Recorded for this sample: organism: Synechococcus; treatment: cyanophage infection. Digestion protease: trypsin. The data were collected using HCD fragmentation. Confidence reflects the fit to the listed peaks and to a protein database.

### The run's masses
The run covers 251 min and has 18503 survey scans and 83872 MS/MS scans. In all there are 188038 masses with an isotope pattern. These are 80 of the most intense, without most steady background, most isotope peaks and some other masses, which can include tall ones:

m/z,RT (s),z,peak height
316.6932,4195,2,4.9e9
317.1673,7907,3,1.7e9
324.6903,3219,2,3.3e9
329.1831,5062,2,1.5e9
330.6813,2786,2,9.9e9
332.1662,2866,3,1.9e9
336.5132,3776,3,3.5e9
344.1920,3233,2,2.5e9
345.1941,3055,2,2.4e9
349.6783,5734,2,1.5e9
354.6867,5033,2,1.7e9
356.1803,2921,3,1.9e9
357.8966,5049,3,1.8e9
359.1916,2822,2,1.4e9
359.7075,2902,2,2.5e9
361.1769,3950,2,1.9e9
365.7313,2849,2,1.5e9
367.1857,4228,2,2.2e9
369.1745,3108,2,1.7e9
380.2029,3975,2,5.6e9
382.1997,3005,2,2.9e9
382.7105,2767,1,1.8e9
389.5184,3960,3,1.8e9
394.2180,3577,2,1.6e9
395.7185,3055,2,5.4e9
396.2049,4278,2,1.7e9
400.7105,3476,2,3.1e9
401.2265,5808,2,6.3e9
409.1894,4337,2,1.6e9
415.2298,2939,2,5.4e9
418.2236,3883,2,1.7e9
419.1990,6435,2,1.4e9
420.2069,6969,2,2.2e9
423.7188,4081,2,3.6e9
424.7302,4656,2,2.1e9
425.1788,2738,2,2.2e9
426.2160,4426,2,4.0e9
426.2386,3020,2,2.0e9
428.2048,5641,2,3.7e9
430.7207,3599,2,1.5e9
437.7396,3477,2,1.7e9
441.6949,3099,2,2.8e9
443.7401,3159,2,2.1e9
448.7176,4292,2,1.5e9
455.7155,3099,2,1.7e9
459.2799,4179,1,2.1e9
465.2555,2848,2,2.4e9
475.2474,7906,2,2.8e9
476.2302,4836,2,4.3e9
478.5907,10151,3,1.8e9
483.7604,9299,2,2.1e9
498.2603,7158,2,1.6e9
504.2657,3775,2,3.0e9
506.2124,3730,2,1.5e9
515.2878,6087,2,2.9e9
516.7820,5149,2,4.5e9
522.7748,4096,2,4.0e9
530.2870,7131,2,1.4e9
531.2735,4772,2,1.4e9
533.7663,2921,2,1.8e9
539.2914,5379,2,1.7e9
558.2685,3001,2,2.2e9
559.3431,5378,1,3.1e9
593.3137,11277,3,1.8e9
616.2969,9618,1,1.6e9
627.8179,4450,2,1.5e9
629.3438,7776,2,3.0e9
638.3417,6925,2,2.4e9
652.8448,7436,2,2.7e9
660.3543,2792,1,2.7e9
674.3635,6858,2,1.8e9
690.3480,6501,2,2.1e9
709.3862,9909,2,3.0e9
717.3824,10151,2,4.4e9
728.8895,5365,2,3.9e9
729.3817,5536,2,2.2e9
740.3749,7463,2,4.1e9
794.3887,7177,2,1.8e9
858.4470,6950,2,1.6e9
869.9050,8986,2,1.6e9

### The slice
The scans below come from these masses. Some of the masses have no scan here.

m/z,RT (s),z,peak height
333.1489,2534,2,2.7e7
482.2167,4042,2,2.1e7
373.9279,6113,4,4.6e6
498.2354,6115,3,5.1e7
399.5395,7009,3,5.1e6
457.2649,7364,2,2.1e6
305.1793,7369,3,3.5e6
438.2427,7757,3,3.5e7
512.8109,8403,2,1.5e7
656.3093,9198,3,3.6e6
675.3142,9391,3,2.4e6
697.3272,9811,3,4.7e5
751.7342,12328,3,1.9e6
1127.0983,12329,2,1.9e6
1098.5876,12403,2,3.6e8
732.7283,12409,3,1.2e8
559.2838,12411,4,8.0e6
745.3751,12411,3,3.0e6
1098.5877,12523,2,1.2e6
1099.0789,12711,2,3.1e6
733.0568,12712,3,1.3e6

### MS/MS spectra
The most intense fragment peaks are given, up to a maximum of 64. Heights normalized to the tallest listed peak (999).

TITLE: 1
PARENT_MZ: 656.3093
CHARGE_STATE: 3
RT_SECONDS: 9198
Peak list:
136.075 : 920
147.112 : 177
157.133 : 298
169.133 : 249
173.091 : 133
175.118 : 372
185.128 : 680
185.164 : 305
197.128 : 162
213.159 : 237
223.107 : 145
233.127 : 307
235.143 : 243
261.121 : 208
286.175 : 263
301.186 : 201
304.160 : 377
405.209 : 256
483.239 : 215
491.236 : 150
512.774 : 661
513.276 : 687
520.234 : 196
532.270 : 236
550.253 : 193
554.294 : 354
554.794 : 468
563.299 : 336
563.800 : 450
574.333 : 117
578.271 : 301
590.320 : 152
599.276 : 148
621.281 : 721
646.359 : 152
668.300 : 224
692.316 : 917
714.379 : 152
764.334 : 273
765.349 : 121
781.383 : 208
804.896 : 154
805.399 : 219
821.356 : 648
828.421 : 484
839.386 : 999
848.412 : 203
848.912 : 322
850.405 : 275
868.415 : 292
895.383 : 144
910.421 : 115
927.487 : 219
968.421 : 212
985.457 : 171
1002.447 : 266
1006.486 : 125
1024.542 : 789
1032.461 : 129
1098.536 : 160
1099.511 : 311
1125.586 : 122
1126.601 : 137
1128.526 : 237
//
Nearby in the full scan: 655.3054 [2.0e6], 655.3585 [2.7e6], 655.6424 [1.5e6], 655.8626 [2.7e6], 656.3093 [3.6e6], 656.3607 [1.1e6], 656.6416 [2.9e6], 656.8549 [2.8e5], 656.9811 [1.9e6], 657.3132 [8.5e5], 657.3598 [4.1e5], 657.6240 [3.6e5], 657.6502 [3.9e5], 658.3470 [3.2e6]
Explained peaks: 175.12 = y1 +R, 304.16 = y2 +E, 405.21 = y3 +T, 520.23 = y4 +D, 621.28 = y5 +T, 692.32 = y6 +A, 839.39 = y7 +F, 1002.45 = y8 +Y, 550.25 = y9(2+) +P, 910.42 = y15(2+), 668.30 = b5, 781.38 = b6 +I, 868.42 = b7 +S, 483.24 = b8(2+) +P, 1128.53 = b9 +Y, 850.41 = b7-18, 136.08 = imm(Y)
Suggested sequence: FDK[Carbamidomethyl]GYISPYFATDTER - about even, 55%; alternatively FD[Carbamidomethyl]KGYISPYFATDTER - less likely, 10%; alternatively [Carbamidomethyl]-FDKGYISPYFATDTER - less likely, 5%

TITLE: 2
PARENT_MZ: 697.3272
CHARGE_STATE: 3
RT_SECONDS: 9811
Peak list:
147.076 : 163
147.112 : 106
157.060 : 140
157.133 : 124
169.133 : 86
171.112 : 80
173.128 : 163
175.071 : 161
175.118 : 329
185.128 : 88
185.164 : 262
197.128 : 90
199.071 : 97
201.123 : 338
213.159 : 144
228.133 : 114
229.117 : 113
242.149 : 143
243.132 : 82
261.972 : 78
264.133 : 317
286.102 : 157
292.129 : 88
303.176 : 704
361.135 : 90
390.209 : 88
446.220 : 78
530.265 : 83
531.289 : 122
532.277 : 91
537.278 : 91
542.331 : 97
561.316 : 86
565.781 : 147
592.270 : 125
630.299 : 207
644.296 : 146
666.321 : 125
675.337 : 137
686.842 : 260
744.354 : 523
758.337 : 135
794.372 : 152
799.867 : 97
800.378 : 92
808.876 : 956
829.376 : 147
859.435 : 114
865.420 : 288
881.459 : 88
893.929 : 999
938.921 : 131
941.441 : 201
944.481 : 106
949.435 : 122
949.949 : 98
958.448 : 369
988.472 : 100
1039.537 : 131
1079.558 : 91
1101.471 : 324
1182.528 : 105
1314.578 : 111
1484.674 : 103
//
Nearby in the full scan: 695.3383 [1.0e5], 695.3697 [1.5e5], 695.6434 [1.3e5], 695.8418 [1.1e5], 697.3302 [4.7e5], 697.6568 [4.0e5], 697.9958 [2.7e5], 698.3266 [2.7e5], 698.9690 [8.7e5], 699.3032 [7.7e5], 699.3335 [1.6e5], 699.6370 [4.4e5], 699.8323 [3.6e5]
Explained peaks: 175.12 = y1 +R, 303.18 = y2 +Q, 531.29 = y4 +LD, 988.47 = y8, 530.27 = y9(2+) +A, 565.78 = y10(2+) +A, 630.30 = y11(2+) +E, 686.84 = y12(2+) +L, 744.35 = y13(2+) +D, 808.88 = y14(2+) +E, 865.42 = y15(2+) +L, 893.93 = y16(2+) +G, 175.07 = b2 +SS, 361.14 = b4 +EG, 758.34 = y6-17, 799.87 = y14-18(2+), 949.95 = y17-17(2+), 157.06 = b2-18, 286.10 = b3-18, 147.08 = a2, 171.11 = GL internal, 201.12 = DL-28 internal, 229.12 = DL internal, 243.13 = LE internal
Suggested sequence: SSEGLEDLEAAGREDLDQR - almost certain, 99%

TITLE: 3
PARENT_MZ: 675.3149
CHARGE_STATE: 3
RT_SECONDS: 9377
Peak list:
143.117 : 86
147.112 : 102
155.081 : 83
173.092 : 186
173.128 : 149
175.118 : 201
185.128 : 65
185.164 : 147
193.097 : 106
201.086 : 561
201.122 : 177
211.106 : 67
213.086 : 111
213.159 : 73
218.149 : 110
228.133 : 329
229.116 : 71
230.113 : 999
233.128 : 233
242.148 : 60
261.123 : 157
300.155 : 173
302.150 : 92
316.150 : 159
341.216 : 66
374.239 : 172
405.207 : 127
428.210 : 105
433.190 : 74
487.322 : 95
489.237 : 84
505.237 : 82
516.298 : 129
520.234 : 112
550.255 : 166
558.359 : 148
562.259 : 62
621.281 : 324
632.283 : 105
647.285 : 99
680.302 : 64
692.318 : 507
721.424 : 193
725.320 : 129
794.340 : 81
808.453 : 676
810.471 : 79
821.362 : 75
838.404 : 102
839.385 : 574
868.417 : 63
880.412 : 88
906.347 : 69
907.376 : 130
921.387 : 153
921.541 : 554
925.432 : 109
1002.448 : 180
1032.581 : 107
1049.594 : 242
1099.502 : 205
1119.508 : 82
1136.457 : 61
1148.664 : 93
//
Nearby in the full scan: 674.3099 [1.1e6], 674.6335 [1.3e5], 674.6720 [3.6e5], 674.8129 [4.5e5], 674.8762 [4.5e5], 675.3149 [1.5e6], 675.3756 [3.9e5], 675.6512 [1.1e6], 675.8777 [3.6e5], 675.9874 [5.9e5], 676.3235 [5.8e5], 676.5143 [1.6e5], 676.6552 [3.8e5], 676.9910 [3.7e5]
Explained peaks: 175.12 = y1 +R, 405.21 = y3 +TE, 520.23 = y4 +D, 621.28 = y5 +T, 692.32 = y6 +A, 839.39 = y7 +F, 1002.45 = y8 +Y, 1099.50 = y9 +P, 550.26 = y9(2+), 725.32 = b5, 838.40 = b6 +I, 925.43 = b7 +S, 821.36 = b6-17
Suggested sequence: FDK[Glutaryl]GYISPYFATDTER - highly likely, 85%

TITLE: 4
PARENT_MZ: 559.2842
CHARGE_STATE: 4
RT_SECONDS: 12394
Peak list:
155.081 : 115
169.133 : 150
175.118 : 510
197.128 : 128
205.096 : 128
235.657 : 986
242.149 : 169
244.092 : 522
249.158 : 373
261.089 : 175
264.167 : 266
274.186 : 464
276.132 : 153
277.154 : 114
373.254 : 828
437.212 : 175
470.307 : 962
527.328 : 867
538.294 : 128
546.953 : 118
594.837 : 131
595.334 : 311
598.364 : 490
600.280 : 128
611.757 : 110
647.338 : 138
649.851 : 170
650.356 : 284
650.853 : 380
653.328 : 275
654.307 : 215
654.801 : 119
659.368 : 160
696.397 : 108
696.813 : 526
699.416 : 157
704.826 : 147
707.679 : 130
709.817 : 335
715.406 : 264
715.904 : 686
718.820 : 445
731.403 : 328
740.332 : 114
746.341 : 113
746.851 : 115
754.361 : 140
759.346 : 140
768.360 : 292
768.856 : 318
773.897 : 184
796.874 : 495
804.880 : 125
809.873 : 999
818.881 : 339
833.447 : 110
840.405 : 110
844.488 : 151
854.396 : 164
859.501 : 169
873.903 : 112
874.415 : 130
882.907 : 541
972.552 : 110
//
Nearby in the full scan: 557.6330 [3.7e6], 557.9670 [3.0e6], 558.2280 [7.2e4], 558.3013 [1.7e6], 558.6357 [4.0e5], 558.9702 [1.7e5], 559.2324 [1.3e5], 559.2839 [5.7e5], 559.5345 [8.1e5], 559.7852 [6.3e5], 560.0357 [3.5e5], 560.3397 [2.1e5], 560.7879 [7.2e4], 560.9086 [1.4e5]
Explained peaks: 175.12 = y1 +R, 274.19 = y2 +V, 373.25 = y3 +V, 470.31 = y4 +P, 235.66 = y4(2+), 527.33 = y5 +G, 264.17 = y5(2+), 598.36 = y6 +A, 699.42 = y7 +T, 773.90 = y15(2+), 277.15 = b2 +LY, 249.16 = a2
Suggested sequence: LYYTFPVGENLTVTAGPVVR plus a calcium ion in place of two protons (+37.947 Da), site not determined - highly likely, 90%

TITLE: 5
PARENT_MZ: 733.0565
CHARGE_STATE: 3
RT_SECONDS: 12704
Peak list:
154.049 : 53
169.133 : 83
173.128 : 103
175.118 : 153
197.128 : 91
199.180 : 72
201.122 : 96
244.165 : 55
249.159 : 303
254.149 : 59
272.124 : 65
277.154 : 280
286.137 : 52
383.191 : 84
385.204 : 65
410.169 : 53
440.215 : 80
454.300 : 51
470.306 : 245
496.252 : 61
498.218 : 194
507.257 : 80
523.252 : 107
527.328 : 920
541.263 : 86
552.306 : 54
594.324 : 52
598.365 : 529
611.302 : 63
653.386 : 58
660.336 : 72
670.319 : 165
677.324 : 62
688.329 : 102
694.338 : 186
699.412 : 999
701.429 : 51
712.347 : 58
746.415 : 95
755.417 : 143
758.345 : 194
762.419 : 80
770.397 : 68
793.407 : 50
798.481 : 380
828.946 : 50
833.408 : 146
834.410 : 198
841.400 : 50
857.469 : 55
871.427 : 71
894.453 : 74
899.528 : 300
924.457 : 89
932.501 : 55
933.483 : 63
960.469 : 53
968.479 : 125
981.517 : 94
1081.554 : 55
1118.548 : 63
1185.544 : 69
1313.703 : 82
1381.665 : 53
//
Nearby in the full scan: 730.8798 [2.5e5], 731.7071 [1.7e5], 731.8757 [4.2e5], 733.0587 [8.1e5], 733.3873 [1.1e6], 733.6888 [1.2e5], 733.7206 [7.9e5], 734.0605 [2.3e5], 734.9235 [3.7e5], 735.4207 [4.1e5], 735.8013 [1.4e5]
Compared with scan 4, the neutral mass is about 36.96 Da lighter. The peaks in common include that scan's b2, y1, y4, y5, y6 and y7. Moved by the same mass, divided by the ion's charge: scan 4's y15(2+) to 755.42.
Explained peaks: 175.12 = y1 +R, 470.31 = y4 +PVV, 527.33 = y5 +G, 598.37 = y6 +A, 699.41 = y7 +T, 798.48 = y8 +V, 899.53 = y9 +T, 1313.70 = y13, 755.42 = y15(2+) +PV, 828.95 = y16(2+) +F, 277.15 = b2 +LY, 440.22 = b3 +Y, 541.26 = b4 +T, 688.33 = b5 +F, 1185.54 = b10, 746.42 = y15-18(2+), 523.25 = b4-18, 670.32 = b5-18, 1381.67 = b12-18, 249.16 = a2, 660.34 = a5, 169.13 = PV-28 internal, 173.13 = TV-28 internal, 197.13 = PV internal, 201.12 = TV internal, 254.15 = PVG internal, 286.14 = VGE internal, 383.19 = PVGE internal, 498.22 = PVGEN[Deamidated] internal, 611.30 = PVGEN[Deamidated]L internal
Suggested sequence: LYYTFPVGEN[Deamidated]LTVTAGPVVR - highly likely, 95%

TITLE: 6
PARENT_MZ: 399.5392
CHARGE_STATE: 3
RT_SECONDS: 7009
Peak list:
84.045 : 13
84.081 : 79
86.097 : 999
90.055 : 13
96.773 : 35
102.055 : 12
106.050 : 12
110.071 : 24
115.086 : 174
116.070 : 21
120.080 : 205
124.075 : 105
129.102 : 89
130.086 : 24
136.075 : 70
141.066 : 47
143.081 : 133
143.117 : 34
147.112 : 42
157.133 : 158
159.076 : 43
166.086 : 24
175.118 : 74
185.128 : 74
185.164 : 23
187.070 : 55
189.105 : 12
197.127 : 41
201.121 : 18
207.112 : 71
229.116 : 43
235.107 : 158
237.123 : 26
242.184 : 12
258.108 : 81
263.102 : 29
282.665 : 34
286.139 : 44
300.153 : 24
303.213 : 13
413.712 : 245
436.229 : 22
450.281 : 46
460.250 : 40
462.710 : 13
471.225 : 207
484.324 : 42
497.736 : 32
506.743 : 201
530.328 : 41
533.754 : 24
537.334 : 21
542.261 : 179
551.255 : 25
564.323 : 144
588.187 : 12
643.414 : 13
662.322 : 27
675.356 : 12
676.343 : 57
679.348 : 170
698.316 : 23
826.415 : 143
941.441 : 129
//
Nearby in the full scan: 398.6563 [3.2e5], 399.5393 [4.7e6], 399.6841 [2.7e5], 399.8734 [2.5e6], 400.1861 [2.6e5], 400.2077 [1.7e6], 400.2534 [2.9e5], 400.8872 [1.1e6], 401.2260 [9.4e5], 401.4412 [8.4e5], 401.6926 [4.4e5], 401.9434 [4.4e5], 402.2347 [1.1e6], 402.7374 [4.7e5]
Explained peaks: 147.11 = y1 +K, 303.21 = y2 +R, 450.28 = y3 +F, 564.32 = y4 +N, 282.67 = y4(2+), 679.35 = y5 +D, 826.42 = y6 +F, 413.71 = y6(2+), 941.44 = y7 +D, 471.23 = y7(2+), 506.74 = y8(2+) +A, 542.26 = y9(2+) +A, 185.13 = b2 +IA, 129.10 = y1-18, 130.09 = y1-17, 662.32 = y5-17, 462.71 = y7-17(2+), 497.74 = y8-18(2+), 533.75 = y9-17(2+), 157.13 = a2, 115.09 = AA-28 internal, 143.08 = AA internal, 159.08 = AD-28 internal, 187.07 = AD internal, 235.11 = DF-28 internal, 258.11 = AAD internal, 263.10 = DF internal, 84.08 = imm(K-17), 86.10 = imm(L/I), 120.08 = imm(F)
Suggested sequence: IAADFDNFRK - almost certain, 99%

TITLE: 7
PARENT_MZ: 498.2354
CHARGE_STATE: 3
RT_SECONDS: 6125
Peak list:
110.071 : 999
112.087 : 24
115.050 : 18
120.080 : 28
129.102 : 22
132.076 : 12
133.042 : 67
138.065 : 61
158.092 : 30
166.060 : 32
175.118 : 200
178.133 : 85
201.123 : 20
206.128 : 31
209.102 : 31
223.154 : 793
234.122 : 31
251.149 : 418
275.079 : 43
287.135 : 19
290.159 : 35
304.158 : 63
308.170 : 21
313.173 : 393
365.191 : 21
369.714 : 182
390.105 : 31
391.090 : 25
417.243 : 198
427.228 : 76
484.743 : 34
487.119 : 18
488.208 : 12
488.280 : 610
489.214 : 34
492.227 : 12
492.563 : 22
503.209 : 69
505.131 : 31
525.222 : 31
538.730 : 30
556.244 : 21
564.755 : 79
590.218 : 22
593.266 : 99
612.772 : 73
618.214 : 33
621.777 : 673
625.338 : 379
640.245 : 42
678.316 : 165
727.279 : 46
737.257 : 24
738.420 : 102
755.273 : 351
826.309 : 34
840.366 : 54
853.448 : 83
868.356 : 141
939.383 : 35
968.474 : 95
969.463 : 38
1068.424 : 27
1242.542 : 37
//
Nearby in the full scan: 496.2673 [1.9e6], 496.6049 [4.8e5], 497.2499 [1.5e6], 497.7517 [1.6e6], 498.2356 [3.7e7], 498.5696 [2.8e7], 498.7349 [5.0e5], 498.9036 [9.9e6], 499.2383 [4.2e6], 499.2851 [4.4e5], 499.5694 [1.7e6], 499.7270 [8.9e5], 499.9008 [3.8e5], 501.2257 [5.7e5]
Explained peaks: 175.12 = y1 +R, 304.16 = y2 +E, 417.24 = y3 +L, 488.28 = y4 +A, 625.34 = y5 +H, 313.17 = y5(2+), 738.42 = y6 +L, 369.71 = y6(2+), 853.45 = y7 +D, 427.23 = y7(2+), 968.47 = y8 +D, 484.74 = y8(2+), 564.76 = y9(2+) +C[Carbamidomethyl], 593.27 = y10(2+) +G, 1242.54 = y11 +G, 621.78 = y11(2+), 678.32 = y12(2+) +I, 251.15 = b2 +HI, 308.17 = b3 +G, 365.19 = b4 +G, 525.22 = b5 +C[Carbamidomethyl], 640.25 = b6 +D, 755.27 = b7 +D, 868.36 = b8 +L, 503.21 = b9(2+) +H, 538.73 = b10(2+) +A, 158.09 = y1-17, 287.14 = y2-17, 556.24 = y9-17(2+), 612.77 = y11-18(2+), 290.16 = b3-18, 737.26 = b7-18, 223.15 = a2, 727.28 = a7, 840.37 = a8, 492.23 = precursor-18(3+), 492.56 = precursor-17(3+), 115.05 = GG internal, 209.10 = HA internal, 275.08 = GGC[Carbamidomethyl] internal, 390.11 = GGC[Carbamidomethyl]D internal, 391.09 = C[Carbamidomethyl]DD internal, 110.07 = imm(H), 112.09 = imm(R-17), 133.04 = imm(C(cam))
Suggested sequence: HIGGC[Carbamidomethyl]DDLHALER - almost certain, 99%

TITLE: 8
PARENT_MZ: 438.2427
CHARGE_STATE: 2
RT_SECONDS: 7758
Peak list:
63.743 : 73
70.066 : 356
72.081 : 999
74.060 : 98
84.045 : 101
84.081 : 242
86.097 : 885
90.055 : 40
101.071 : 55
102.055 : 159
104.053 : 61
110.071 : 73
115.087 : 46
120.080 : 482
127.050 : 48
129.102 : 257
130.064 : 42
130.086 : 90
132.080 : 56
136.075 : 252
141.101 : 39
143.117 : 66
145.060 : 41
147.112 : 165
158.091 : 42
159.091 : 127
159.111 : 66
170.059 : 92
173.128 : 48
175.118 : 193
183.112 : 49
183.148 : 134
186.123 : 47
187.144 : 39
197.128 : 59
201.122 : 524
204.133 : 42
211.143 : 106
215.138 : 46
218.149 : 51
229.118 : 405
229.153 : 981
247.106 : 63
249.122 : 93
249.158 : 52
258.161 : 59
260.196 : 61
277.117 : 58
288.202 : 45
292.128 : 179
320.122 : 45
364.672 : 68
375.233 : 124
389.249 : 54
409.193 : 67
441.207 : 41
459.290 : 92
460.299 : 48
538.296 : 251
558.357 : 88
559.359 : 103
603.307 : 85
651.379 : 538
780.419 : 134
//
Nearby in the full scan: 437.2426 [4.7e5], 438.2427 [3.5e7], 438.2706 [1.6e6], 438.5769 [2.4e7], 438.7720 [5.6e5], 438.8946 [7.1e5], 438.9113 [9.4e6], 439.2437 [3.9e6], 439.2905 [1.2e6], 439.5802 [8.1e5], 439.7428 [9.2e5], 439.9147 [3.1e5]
Explained peaks: none
Suggested sequence: no confident match

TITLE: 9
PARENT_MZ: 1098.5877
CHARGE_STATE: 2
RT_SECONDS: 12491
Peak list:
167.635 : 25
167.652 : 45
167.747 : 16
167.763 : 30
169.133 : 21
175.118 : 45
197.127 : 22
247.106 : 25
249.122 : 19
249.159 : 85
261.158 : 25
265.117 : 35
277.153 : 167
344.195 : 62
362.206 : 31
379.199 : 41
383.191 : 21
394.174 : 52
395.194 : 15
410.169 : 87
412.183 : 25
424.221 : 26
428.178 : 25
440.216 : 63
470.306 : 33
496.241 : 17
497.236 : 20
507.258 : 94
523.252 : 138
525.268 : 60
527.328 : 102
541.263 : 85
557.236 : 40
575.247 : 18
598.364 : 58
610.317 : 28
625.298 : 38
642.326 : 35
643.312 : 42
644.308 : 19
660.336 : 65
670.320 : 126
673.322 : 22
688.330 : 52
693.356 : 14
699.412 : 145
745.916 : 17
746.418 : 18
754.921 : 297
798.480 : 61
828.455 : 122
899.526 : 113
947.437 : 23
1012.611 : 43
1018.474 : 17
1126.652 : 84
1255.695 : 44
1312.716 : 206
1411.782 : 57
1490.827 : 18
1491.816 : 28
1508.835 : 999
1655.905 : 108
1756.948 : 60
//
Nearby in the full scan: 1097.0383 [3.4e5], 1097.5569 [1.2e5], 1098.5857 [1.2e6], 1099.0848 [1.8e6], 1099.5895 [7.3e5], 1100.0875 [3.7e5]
Relative to scan 5, the neutral mass is about 0.99 Da lighter. The peaks in common include that scan's b5, y1, y4, y5, y6, y7, y8 and y9. Shifted by that mass, divided by the ion's charge: that scan's y13 to 1312.72, y15(2+) to 754.92, y16(2+) to 828.46.
Explained peaks: 175.12 = y1 +R, 470.31 = y4 +PVV, 527.33 = y5 +G, 598.36 = y6 +A, 699.41 = y7 +T, 798.48 = y8 +V, 899.53 = y9 +T, 1012.61 = y10 +L, 1126.65 = y11 +N, 1255.70 = y12 +E, 1312.72 = y13 +G, 1411.78 = y14 +V, 1508.84 = y15 +P, 754.92 = y15(2+), 1655.91 = y16 +F, 828.46 = y16(2+), 1756.95 = y17 +T, 277.15 = b2 +LY, 440.22 = b3 +Y, 541.26 = b4 +T, 688.33 = b5 +F, 1490.83 = y15-18, 1491.82 = y15-17, 745.92 = y15-18(2+), 523.25 = b4-18, 670.32 = b5-18, 249.16 = a2, 660.34 = a5, 169.13 = PV-28 internal, 197.13 = PV internal, 247.11 = YT-18 internal, 249.12 = TF internal, 265.12 = YT internal, 344.20 = FPV internal, 383.19 = PVGE internal, 394.17 = YTF-18 internal, 410.17 = YYT-18 internal, 412.18 = YTF internal, 428.18 = YYT internal, 497.24 = PVGEN internal, 575.25 = YYTF internal, 610.32 = PVGENL internal, 746.42 = y15-18(2+)+i
Suggested sequence: LYYTFPVGENLTVTAGPVVR - almost certain, 99%

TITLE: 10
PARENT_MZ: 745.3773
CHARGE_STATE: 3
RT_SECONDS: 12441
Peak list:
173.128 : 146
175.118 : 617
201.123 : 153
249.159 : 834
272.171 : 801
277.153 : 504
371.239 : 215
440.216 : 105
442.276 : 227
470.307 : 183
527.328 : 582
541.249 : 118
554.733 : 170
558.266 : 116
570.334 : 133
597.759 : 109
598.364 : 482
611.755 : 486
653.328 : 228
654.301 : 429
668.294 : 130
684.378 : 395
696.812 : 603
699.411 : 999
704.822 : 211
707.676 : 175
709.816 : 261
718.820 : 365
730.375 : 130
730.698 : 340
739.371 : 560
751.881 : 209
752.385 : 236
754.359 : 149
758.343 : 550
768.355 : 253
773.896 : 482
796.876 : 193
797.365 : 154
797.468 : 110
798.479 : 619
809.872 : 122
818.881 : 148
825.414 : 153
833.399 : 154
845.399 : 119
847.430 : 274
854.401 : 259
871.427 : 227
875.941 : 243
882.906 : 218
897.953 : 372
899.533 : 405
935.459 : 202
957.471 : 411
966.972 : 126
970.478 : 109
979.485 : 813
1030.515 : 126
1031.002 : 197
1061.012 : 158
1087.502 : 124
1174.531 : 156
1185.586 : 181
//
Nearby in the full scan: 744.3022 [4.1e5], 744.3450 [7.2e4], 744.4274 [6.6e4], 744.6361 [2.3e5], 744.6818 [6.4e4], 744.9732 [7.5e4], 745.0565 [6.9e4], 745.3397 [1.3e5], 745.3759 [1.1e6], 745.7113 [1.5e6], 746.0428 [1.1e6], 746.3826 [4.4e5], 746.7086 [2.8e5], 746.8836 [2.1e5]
Compared with scan 9, this peptide measures about 37.95 Da heavier. Shared peaks include scan 9's b3, y1, y4, y5, y6, y7, y8 and y9. Shifted by that mass, divided by the ion's charge: scan 9's y15(2+) to 773.90, y16(2+) to 847.43.
Explained peaks: 175.12 = y1 +R, 470.31 = y4 +PVV, 527.33 = y5 +G, 598.36 = y6 +A, 699.41 = y7 +T, 798.48 = y8 +V, 899.53 = y9 +T, 773.90 = y15(2+), 847.43 = y16(2+) +F, 897.95 = y17(2+) +T, 979.49 = y18(2+) +Y, 653.33 = y18(3+), 1061.01 = y19(2+) +Y, 277.15 = b2 +LY, 440.22 = b3 +Y, 970.48 = y18-18(2+), 249.16 = a2, 739.37 = precursor-18(3+), 173.13 = TV-28 internal, 201.12 = TV internal
Suggested sequence: LYYTFPVGENLTVTAGPVVR and a potassium ion in place of a proton (+37.956 Da), position not fixed by the fragments - highly likely, 90%

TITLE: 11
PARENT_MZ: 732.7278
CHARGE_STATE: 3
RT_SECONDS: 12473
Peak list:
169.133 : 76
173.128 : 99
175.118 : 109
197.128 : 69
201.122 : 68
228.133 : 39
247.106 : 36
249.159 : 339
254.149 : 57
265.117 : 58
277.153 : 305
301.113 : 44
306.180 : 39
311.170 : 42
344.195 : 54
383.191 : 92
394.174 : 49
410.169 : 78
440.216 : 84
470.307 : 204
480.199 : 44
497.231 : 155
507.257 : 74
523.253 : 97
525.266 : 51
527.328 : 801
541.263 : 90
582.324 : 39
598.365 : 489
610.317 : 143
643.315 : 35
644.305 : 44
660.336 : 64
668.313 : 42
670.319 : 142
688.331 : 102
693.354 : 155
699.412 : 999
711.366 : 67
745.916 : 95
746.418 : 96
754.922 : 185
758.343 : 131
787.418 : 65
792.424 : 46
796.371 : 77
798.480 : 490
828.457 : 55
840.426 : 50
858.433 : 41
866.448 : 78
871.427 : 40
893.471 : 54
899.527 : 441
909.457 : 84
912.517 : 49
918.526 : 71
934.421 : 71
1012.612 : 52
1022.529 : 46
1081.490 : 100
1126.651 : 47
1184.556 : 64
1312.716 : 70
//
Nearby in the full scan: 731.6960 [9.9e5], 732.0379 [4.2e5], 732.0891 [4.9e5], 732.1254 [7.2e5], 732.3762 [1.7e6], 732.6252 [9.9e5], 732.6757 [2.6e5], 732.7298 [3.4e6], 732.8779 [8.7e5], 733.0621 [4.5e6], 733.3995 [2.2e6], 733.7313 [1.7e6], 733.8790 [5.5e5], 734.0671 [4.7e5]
The same neutral mass as scan 9, at another charge and at about the same time. Shared peaks include scan 9's y7, y8, y9, y10, y11, y13, y15(2+) and y16(2+).
Explained peaks: 175.12 = y1 +R, 470.31 = y4 +PVV, 527.33 = y5 +G, 598.37 = y6 +A, 699.41 = y7 +T, 798.48 = y8 +V, 899.53 = y9 +T, 1012.61 = y10 +L, 1126.65 = y11 +N, 1312.72 = y13 +GE, 754.92 = y15(2+) +PV, 828.46 = y16(2+) +F, 277.15 = b2 +LY, 440.22 = b3 +Y, 541.26 = b4 +T, 688.33 = b5 +F, 1184.56 = b10, 745.92 = y15-18(2+), 523.25 = b4-18, 670.32 = b5-18, 866.45 = b7-18, 249.16 = a2, 660.34 = a5, 169.13 = PV-28 internal, 173.13 = TV-28 internal, 197.13 = PV internal, 201.12 = TV internal, 228.13 = NL internal, 247.11 = YT-18 internal, 254.15 = PVG internal, 265.12 = YT internal, 301.11 = GEN internal, 344.20 = FPV internal, 383.19 = PVGE internal, 497.23 = PVGEN internal, 610.32 = PVGENL internal, 746.42 = y15-18(2+)+i
Suggested sequence: LYYTFPVGENLTVTAGPVVR - almost certain, 99%

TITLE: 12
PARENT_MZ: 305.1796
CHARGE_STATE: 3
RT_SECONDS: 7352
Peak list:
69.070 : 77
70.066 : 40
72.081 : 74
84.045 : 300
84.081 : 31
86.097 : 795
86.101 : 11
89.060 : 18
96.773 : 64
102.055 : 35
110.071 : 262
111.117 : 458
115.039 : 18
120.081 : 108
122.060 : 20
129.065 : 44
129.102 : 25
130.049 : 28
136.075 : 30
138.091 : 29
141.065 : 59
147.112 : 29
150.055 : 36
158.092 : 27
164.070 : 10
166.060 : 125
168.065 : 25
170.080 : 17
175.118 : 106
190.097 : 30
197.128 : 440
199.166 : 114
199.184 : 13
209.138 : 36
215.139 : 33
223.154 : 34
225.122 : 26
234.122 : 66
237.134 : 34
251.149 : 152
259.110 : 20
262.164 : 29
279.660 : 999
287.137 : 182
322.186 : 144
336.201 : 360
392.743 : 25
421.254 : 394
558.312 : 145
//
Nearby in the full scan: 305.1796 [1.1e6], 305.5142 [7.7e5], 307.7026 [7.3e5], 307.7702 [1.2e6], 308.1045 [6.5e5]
Explained peaks: 175.12 = y1 +R, 322.19 = y2 +F, 421.25 = y3 +V, 558.31 = y4 +H, 279.66 = y4(2+), 336.20 = y5(2+) +I, 392.74 = y6(2+) +L, 262.16 = y6(3+), 158.09 = y1-17, 225.12 = b2-18, 102.06 = a1, 215.14 = a2, 209.14 = HV-28 internal, 223.15 = IH-28 internal, 237.13 = HV internal, 251.15 = IH internal, 72.08 = imm(V), 84.05 = imm(E-18), 86.10 = imm(L/I), 110.07 = imm(H), 120.08 = imm(F)
Suggested sequence: ELIHVFR - almost certain, 99%

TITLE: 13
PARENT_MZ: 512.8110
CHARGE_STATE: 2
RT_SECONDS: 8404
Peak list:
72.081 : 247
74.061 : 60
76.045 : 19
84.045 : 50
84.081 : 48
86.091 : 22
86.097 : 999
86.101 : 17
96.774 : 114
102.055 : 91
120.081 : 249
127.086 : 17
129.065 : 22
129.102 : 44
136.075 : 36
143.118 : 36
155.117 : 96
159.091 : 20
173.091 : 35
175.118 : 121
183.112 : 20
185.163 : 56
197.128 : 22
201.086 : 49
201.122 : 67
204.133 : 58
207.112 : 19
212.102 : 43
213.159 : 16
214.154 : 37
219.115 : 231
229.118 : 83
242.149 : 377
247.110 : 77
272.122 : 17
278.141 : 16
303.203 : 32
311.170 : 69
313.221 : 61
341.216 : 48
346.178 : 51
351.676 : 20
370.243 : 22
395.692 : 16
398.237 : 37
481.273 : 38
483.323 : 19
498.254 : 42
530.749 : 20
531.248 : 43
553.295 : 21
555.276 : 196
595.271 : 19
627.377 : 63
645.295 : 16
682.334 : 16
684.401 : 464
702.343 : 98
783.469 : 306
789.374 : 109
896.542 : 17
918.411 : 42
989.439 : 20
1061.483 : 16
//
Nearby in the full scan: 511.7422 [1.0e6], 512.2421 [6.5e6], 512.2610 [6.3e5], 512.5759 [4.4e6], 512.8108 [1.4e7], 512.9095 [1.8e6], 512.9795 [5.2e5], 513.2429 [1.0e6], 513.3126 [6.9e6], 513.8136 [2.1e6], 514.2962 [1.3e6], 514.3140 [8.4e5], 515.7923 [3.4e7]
Explained peaks: 204.13 = y2 +GK, 303.20 = y3 +V, 627.38 = y6 +LPN, 684.40 = y7 +G, 783.47 = y8 +V, 896.54 = y9 +I, 129.07 = b2 +AG, 242.15 = b3 +I, 341.22 = b4 +V, 398.24 = b5 +G, 129.10 = y1-18, 214.15 = a3, 313.22 = a4, 370.24 = a5, 185.16 = IV-28 internal, 212.10 = PN internal, 213.16 = IV internal, 311.17 = PNV internal, 72.08 = imm(V), 84.08 = imm(K-17), 86.10 = imm(L/I)
Suggested sequence: AGIVGLPNVGK - almost certain, 99%
Probable co-eluting peptide: M[Oxidation]VVEAAESFGWHR, charge 3, m/z 512.24; its peaks: 175.12 = y1, 247.11 = b2, 346.18 = b3, 498.25 = y3, 555.28 = y4, 702.34 = y5, 789.37 = y6, 918.41 = y7

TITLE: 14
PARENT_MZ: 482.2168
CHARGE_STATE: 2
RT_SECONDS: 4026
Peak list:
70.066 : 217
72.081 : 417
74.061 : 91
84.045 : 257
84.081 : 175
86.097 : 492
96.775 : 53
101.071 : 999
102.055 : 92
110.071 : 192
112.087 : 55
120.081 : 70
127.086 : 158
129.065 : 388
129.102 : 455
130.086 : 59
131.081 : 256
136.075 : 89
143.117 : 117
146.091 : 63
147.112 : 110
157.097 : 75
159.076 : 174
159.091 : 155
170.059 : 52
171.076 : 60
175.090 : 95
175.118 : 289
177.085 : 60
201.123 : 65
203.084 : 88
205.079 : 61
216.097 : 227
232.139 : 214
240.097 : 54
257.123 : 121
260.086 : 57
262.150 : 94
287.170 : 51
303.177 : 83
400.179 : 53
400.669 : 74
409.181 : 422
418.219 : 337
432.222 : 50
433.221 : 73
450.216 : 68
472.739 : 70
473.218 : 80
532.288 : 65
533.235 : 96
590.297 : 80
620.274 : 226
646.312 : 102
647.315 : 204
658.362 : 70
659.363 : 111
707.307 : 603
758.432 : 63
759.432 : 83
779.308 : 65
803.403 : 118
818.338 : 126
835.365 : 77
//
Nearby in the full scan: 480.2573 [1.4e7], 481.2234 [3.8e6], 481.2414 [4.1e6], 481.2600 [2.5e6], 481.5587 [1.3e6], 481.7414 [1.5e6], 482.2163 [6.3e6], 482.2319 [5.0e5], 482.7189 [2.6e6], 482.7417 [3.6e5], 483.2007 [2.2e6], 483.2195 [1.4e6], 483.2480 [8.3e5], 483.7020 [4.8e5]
Explained peaks: 175.12 = y1 +R, 232.14 = y2 +G, 418.22 = y3 +W, 620.27 = y5 +SD, 707.31 = y6 +S, 835.37 = y7 +Q, 129.07 = b2 +GA, 257.12 = b3 +Q, 818.34 = y7-17, 409.18 = y7-18(2+), 240.10 = b3-17, 101.07 = a2, 216.10 = QS internal, 84.05 = imm(Q-17), 112.09 = imm(R-17), 159.09 = imm(W)
Suggested sequence: GAQSSDWGR - almost certain, 99%

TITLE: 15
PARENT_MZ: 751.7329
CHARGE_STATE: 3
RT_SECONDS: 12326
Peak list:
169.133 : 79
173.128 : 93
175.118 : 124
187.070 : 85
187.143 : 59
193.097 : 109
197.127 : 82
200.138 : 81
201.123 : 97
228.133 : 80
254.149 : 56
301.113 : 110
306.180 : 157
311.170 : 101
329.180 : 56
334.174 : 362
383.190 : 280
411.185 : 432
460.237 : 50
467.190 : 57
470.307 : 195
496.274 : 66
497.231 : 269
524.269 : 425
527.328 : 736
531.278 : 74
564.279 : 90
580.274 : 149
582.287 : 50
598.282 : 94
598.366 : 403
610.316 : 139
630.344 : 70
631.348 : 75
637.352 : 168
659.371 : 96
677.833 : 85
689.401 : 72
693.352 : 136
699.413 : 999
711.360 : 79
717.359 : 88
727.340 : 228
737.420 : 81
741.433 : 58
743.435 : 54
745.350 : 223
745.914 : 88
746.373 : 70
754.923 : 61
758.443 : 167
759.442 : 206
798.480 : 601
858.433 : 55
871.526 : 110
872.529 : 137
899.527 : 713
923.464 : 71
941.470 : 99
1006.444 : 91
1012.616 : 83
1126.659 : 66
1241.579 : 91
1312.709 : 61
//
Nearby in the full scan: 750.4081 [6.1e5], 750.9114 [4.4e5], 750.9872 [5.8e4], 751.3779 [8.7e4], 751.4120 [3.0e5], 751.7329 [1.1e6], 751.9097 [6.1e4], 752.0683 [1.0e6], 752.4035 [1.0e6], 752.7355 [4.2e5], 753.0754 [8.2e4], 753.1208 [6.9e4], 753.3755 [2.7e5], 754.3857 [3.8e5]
Relative to scan 11, the neutral mass is about 57.02 Da heavier. The peaks in common include that scan's y6, y7, y8, y9, y10, y11, y13 and y15(2+). Moved by the same mass: scan 11's b2 to 334.17, b4 to 598.28, b5 to 745.35, b10 to 1241.58.
Explained peaks: 175.12 = y1 +R, 470.31 = y4 +PVV, 527.33 = y5 +G, 598.37 = y6 +A, 699.41 = y7 +T, 798.48 = y8 +V, 899.53 = y9 +T, 1012.62 = y10 +L, 1126.66 = y11 +N, 1312.71 = y13 +GE, 754.92 = y15(2+) +PV, 334.17 = b2 +[Carbamidomethyl]-LY, 598.28 = b4 +YT, 745.35 = b5 +F, 941.47 = b7 +PV, 1241.58 = b10 +GEN, 745.91 = y15-18(2+), 580.27 = b4-18, 727.34 = b5-18, 923.46 = b7-18, 306.18 = a2, 717.36 = a5, 169.13 = PV-28 internal, 173.13 = TV-28 internal, 187.07 = GE internal, 197.13 = PV internal, 200.14 = NL-28 internal, 201.12 = TV internal, 228.13 = NL internal, 254.15 = PVG internal, 301.11 = GEN internal, 311.17 = NLT-18 internal, 329.18 = NLT internal, 383.19 = PVGE internal, 497.23 = PVGEN internal, 610.32 = PVGENL internal
Suggested sequence: [Carbamidomethyl]-LYYTFPVGENLTVTAGPVVR - more likely than not, 65%

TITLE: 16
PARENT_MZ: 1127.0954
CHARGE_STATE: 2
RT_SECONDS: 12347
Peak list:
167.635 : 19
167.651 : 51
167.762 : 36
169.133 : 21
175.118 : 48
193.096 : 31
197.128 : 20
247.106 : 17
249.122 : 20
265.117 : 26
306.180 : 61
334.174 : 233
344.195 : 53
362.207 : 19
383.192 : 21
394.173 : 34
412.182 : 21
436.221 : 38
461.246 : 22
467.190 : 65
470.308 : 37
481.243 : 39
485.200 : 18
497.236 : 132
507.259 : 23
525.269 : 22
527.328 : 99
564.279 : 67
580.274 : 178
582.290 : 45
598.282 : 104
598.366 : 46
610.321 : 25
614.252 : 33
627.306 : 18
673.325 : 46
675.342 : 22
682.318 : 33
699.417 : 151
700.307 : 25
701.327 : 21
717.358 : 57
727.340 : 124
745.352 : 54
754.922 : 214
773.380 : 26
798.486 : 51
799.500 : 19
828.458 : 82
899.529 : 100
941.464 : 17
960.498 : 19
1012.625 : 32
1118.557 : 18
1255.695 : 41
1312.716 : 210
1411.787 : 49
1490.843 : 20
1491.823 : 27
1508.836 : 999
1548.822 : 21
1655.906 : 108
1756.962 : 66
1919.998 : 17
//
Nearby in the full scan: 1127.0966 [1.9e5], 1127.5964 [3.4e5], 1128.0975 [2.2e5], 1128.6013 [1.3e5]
Against scan 11, the neutral mass is about 57.01 Da heavier. Shared peaks include scan 11's y5, y6, y7, y8, y9, y13, y15(2+) and y16(2+). Moved by the same mass: scan 11's b2 to 334.17, b3 to 497.24, b4 to 598.28, b5 to 745.35.
Explained peaks: 175.12 = y1 +R, 470.31 = y4 +PVV, 527.33 = y5 +G, 598.37 = y6 +A, 699.42 = y7 +T, 798.49 = y8 +V, 899.53 = y9 +T, 1255.70 = y12 +ENL, 1312.72 = y13 +G, 1411.79 = y14 +V, 1508.84 = y15 +P, 754.92 = y15(2+), 1655.91 = y16 +F, 828.46 = y16(2+), 1756.96 = y17 +T, 1920.00 = y18 +Y, 334.17 = b2 +[Carbamidomethyl]-LY, 497.24 = b3 +Y, 598.28 = b4 +T, 745.35 = b5 +F, 941.46 = b7 +PV, 1491.82 = y15-17, 580.27 = b4-18, 727.34 = b5-18, 306.18 = a2, 717.36 = a5, 169.13 = PV-28 internal, 197.13 = PV internal, 247.11 = YT-18 internal, 249.12 = TF internal, 265.12 = YT internal, 344.20 = FPV internal, 383.19 = PVGE internal, 394.17 = YTF-18 internal, 412.18 = YTF internal, 610.32 = PVGENL internal
Suggested sequence: [Carbamidomethyl]-LYYTFPVGENLTVTAGPVVR - more likely than not, 65%

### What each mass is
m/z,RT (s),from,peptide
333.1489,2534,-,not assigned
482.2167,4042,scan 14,GAQSSDWGR
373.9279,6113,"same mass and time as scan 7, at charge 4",HIGGC[Carbamidomethyl]DDLHALER
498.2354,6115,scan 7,HIGGC[Carbamidomethyl]DDLHALER
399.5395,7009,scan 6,IAADFDNFRK
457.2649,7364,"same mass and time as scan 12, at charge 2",ELIHVFR
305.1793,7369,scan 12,ELIHVFR
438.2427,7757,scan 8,not assigned
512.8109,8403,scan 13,AGIVGLPNVGK
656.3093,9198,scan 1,FDK[Carbamidomethyl]GYISPYFATDTER (uncertain)
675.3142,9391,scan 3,FDK[Glutaryl]GYISPYFATDTER
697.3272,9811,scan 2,SSEGLEDLEAAGREDLDQR
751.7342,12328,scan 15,[Carbamidomethyl]-LYYTFPVGENLTVTAGPVVR (uncertain)
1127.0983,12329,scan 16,[Carbamidomethyl]-LYYTFPVGENLTVTAGPVVR (uncertain)
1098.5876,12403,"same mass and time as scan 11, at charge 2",LYYTFPVGENLTVTAGPVVR
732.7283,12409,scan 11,LYYTFPVGENLTVTAGPVVR
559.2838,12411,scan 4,"LYYTFPVGENLTVTAGPVVR, carrying a calcium ion in place of two protons (+37.947 Da) at an undetermined site"
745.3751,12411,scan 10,LYYTFPVGENLTVTAGPVVR with a potassium ion in place of a proton (+37.956 Da) (unlocalised)
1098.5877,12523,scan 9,LYYTFPVGENLTVTAGPVVR
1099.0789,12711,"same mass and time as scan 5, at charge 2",LYYTFPVGEN[Deamidated]LTVTAGPVVR
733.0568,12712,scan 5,LYYTFPVGEN[Deamidated]LTVTAGPVVR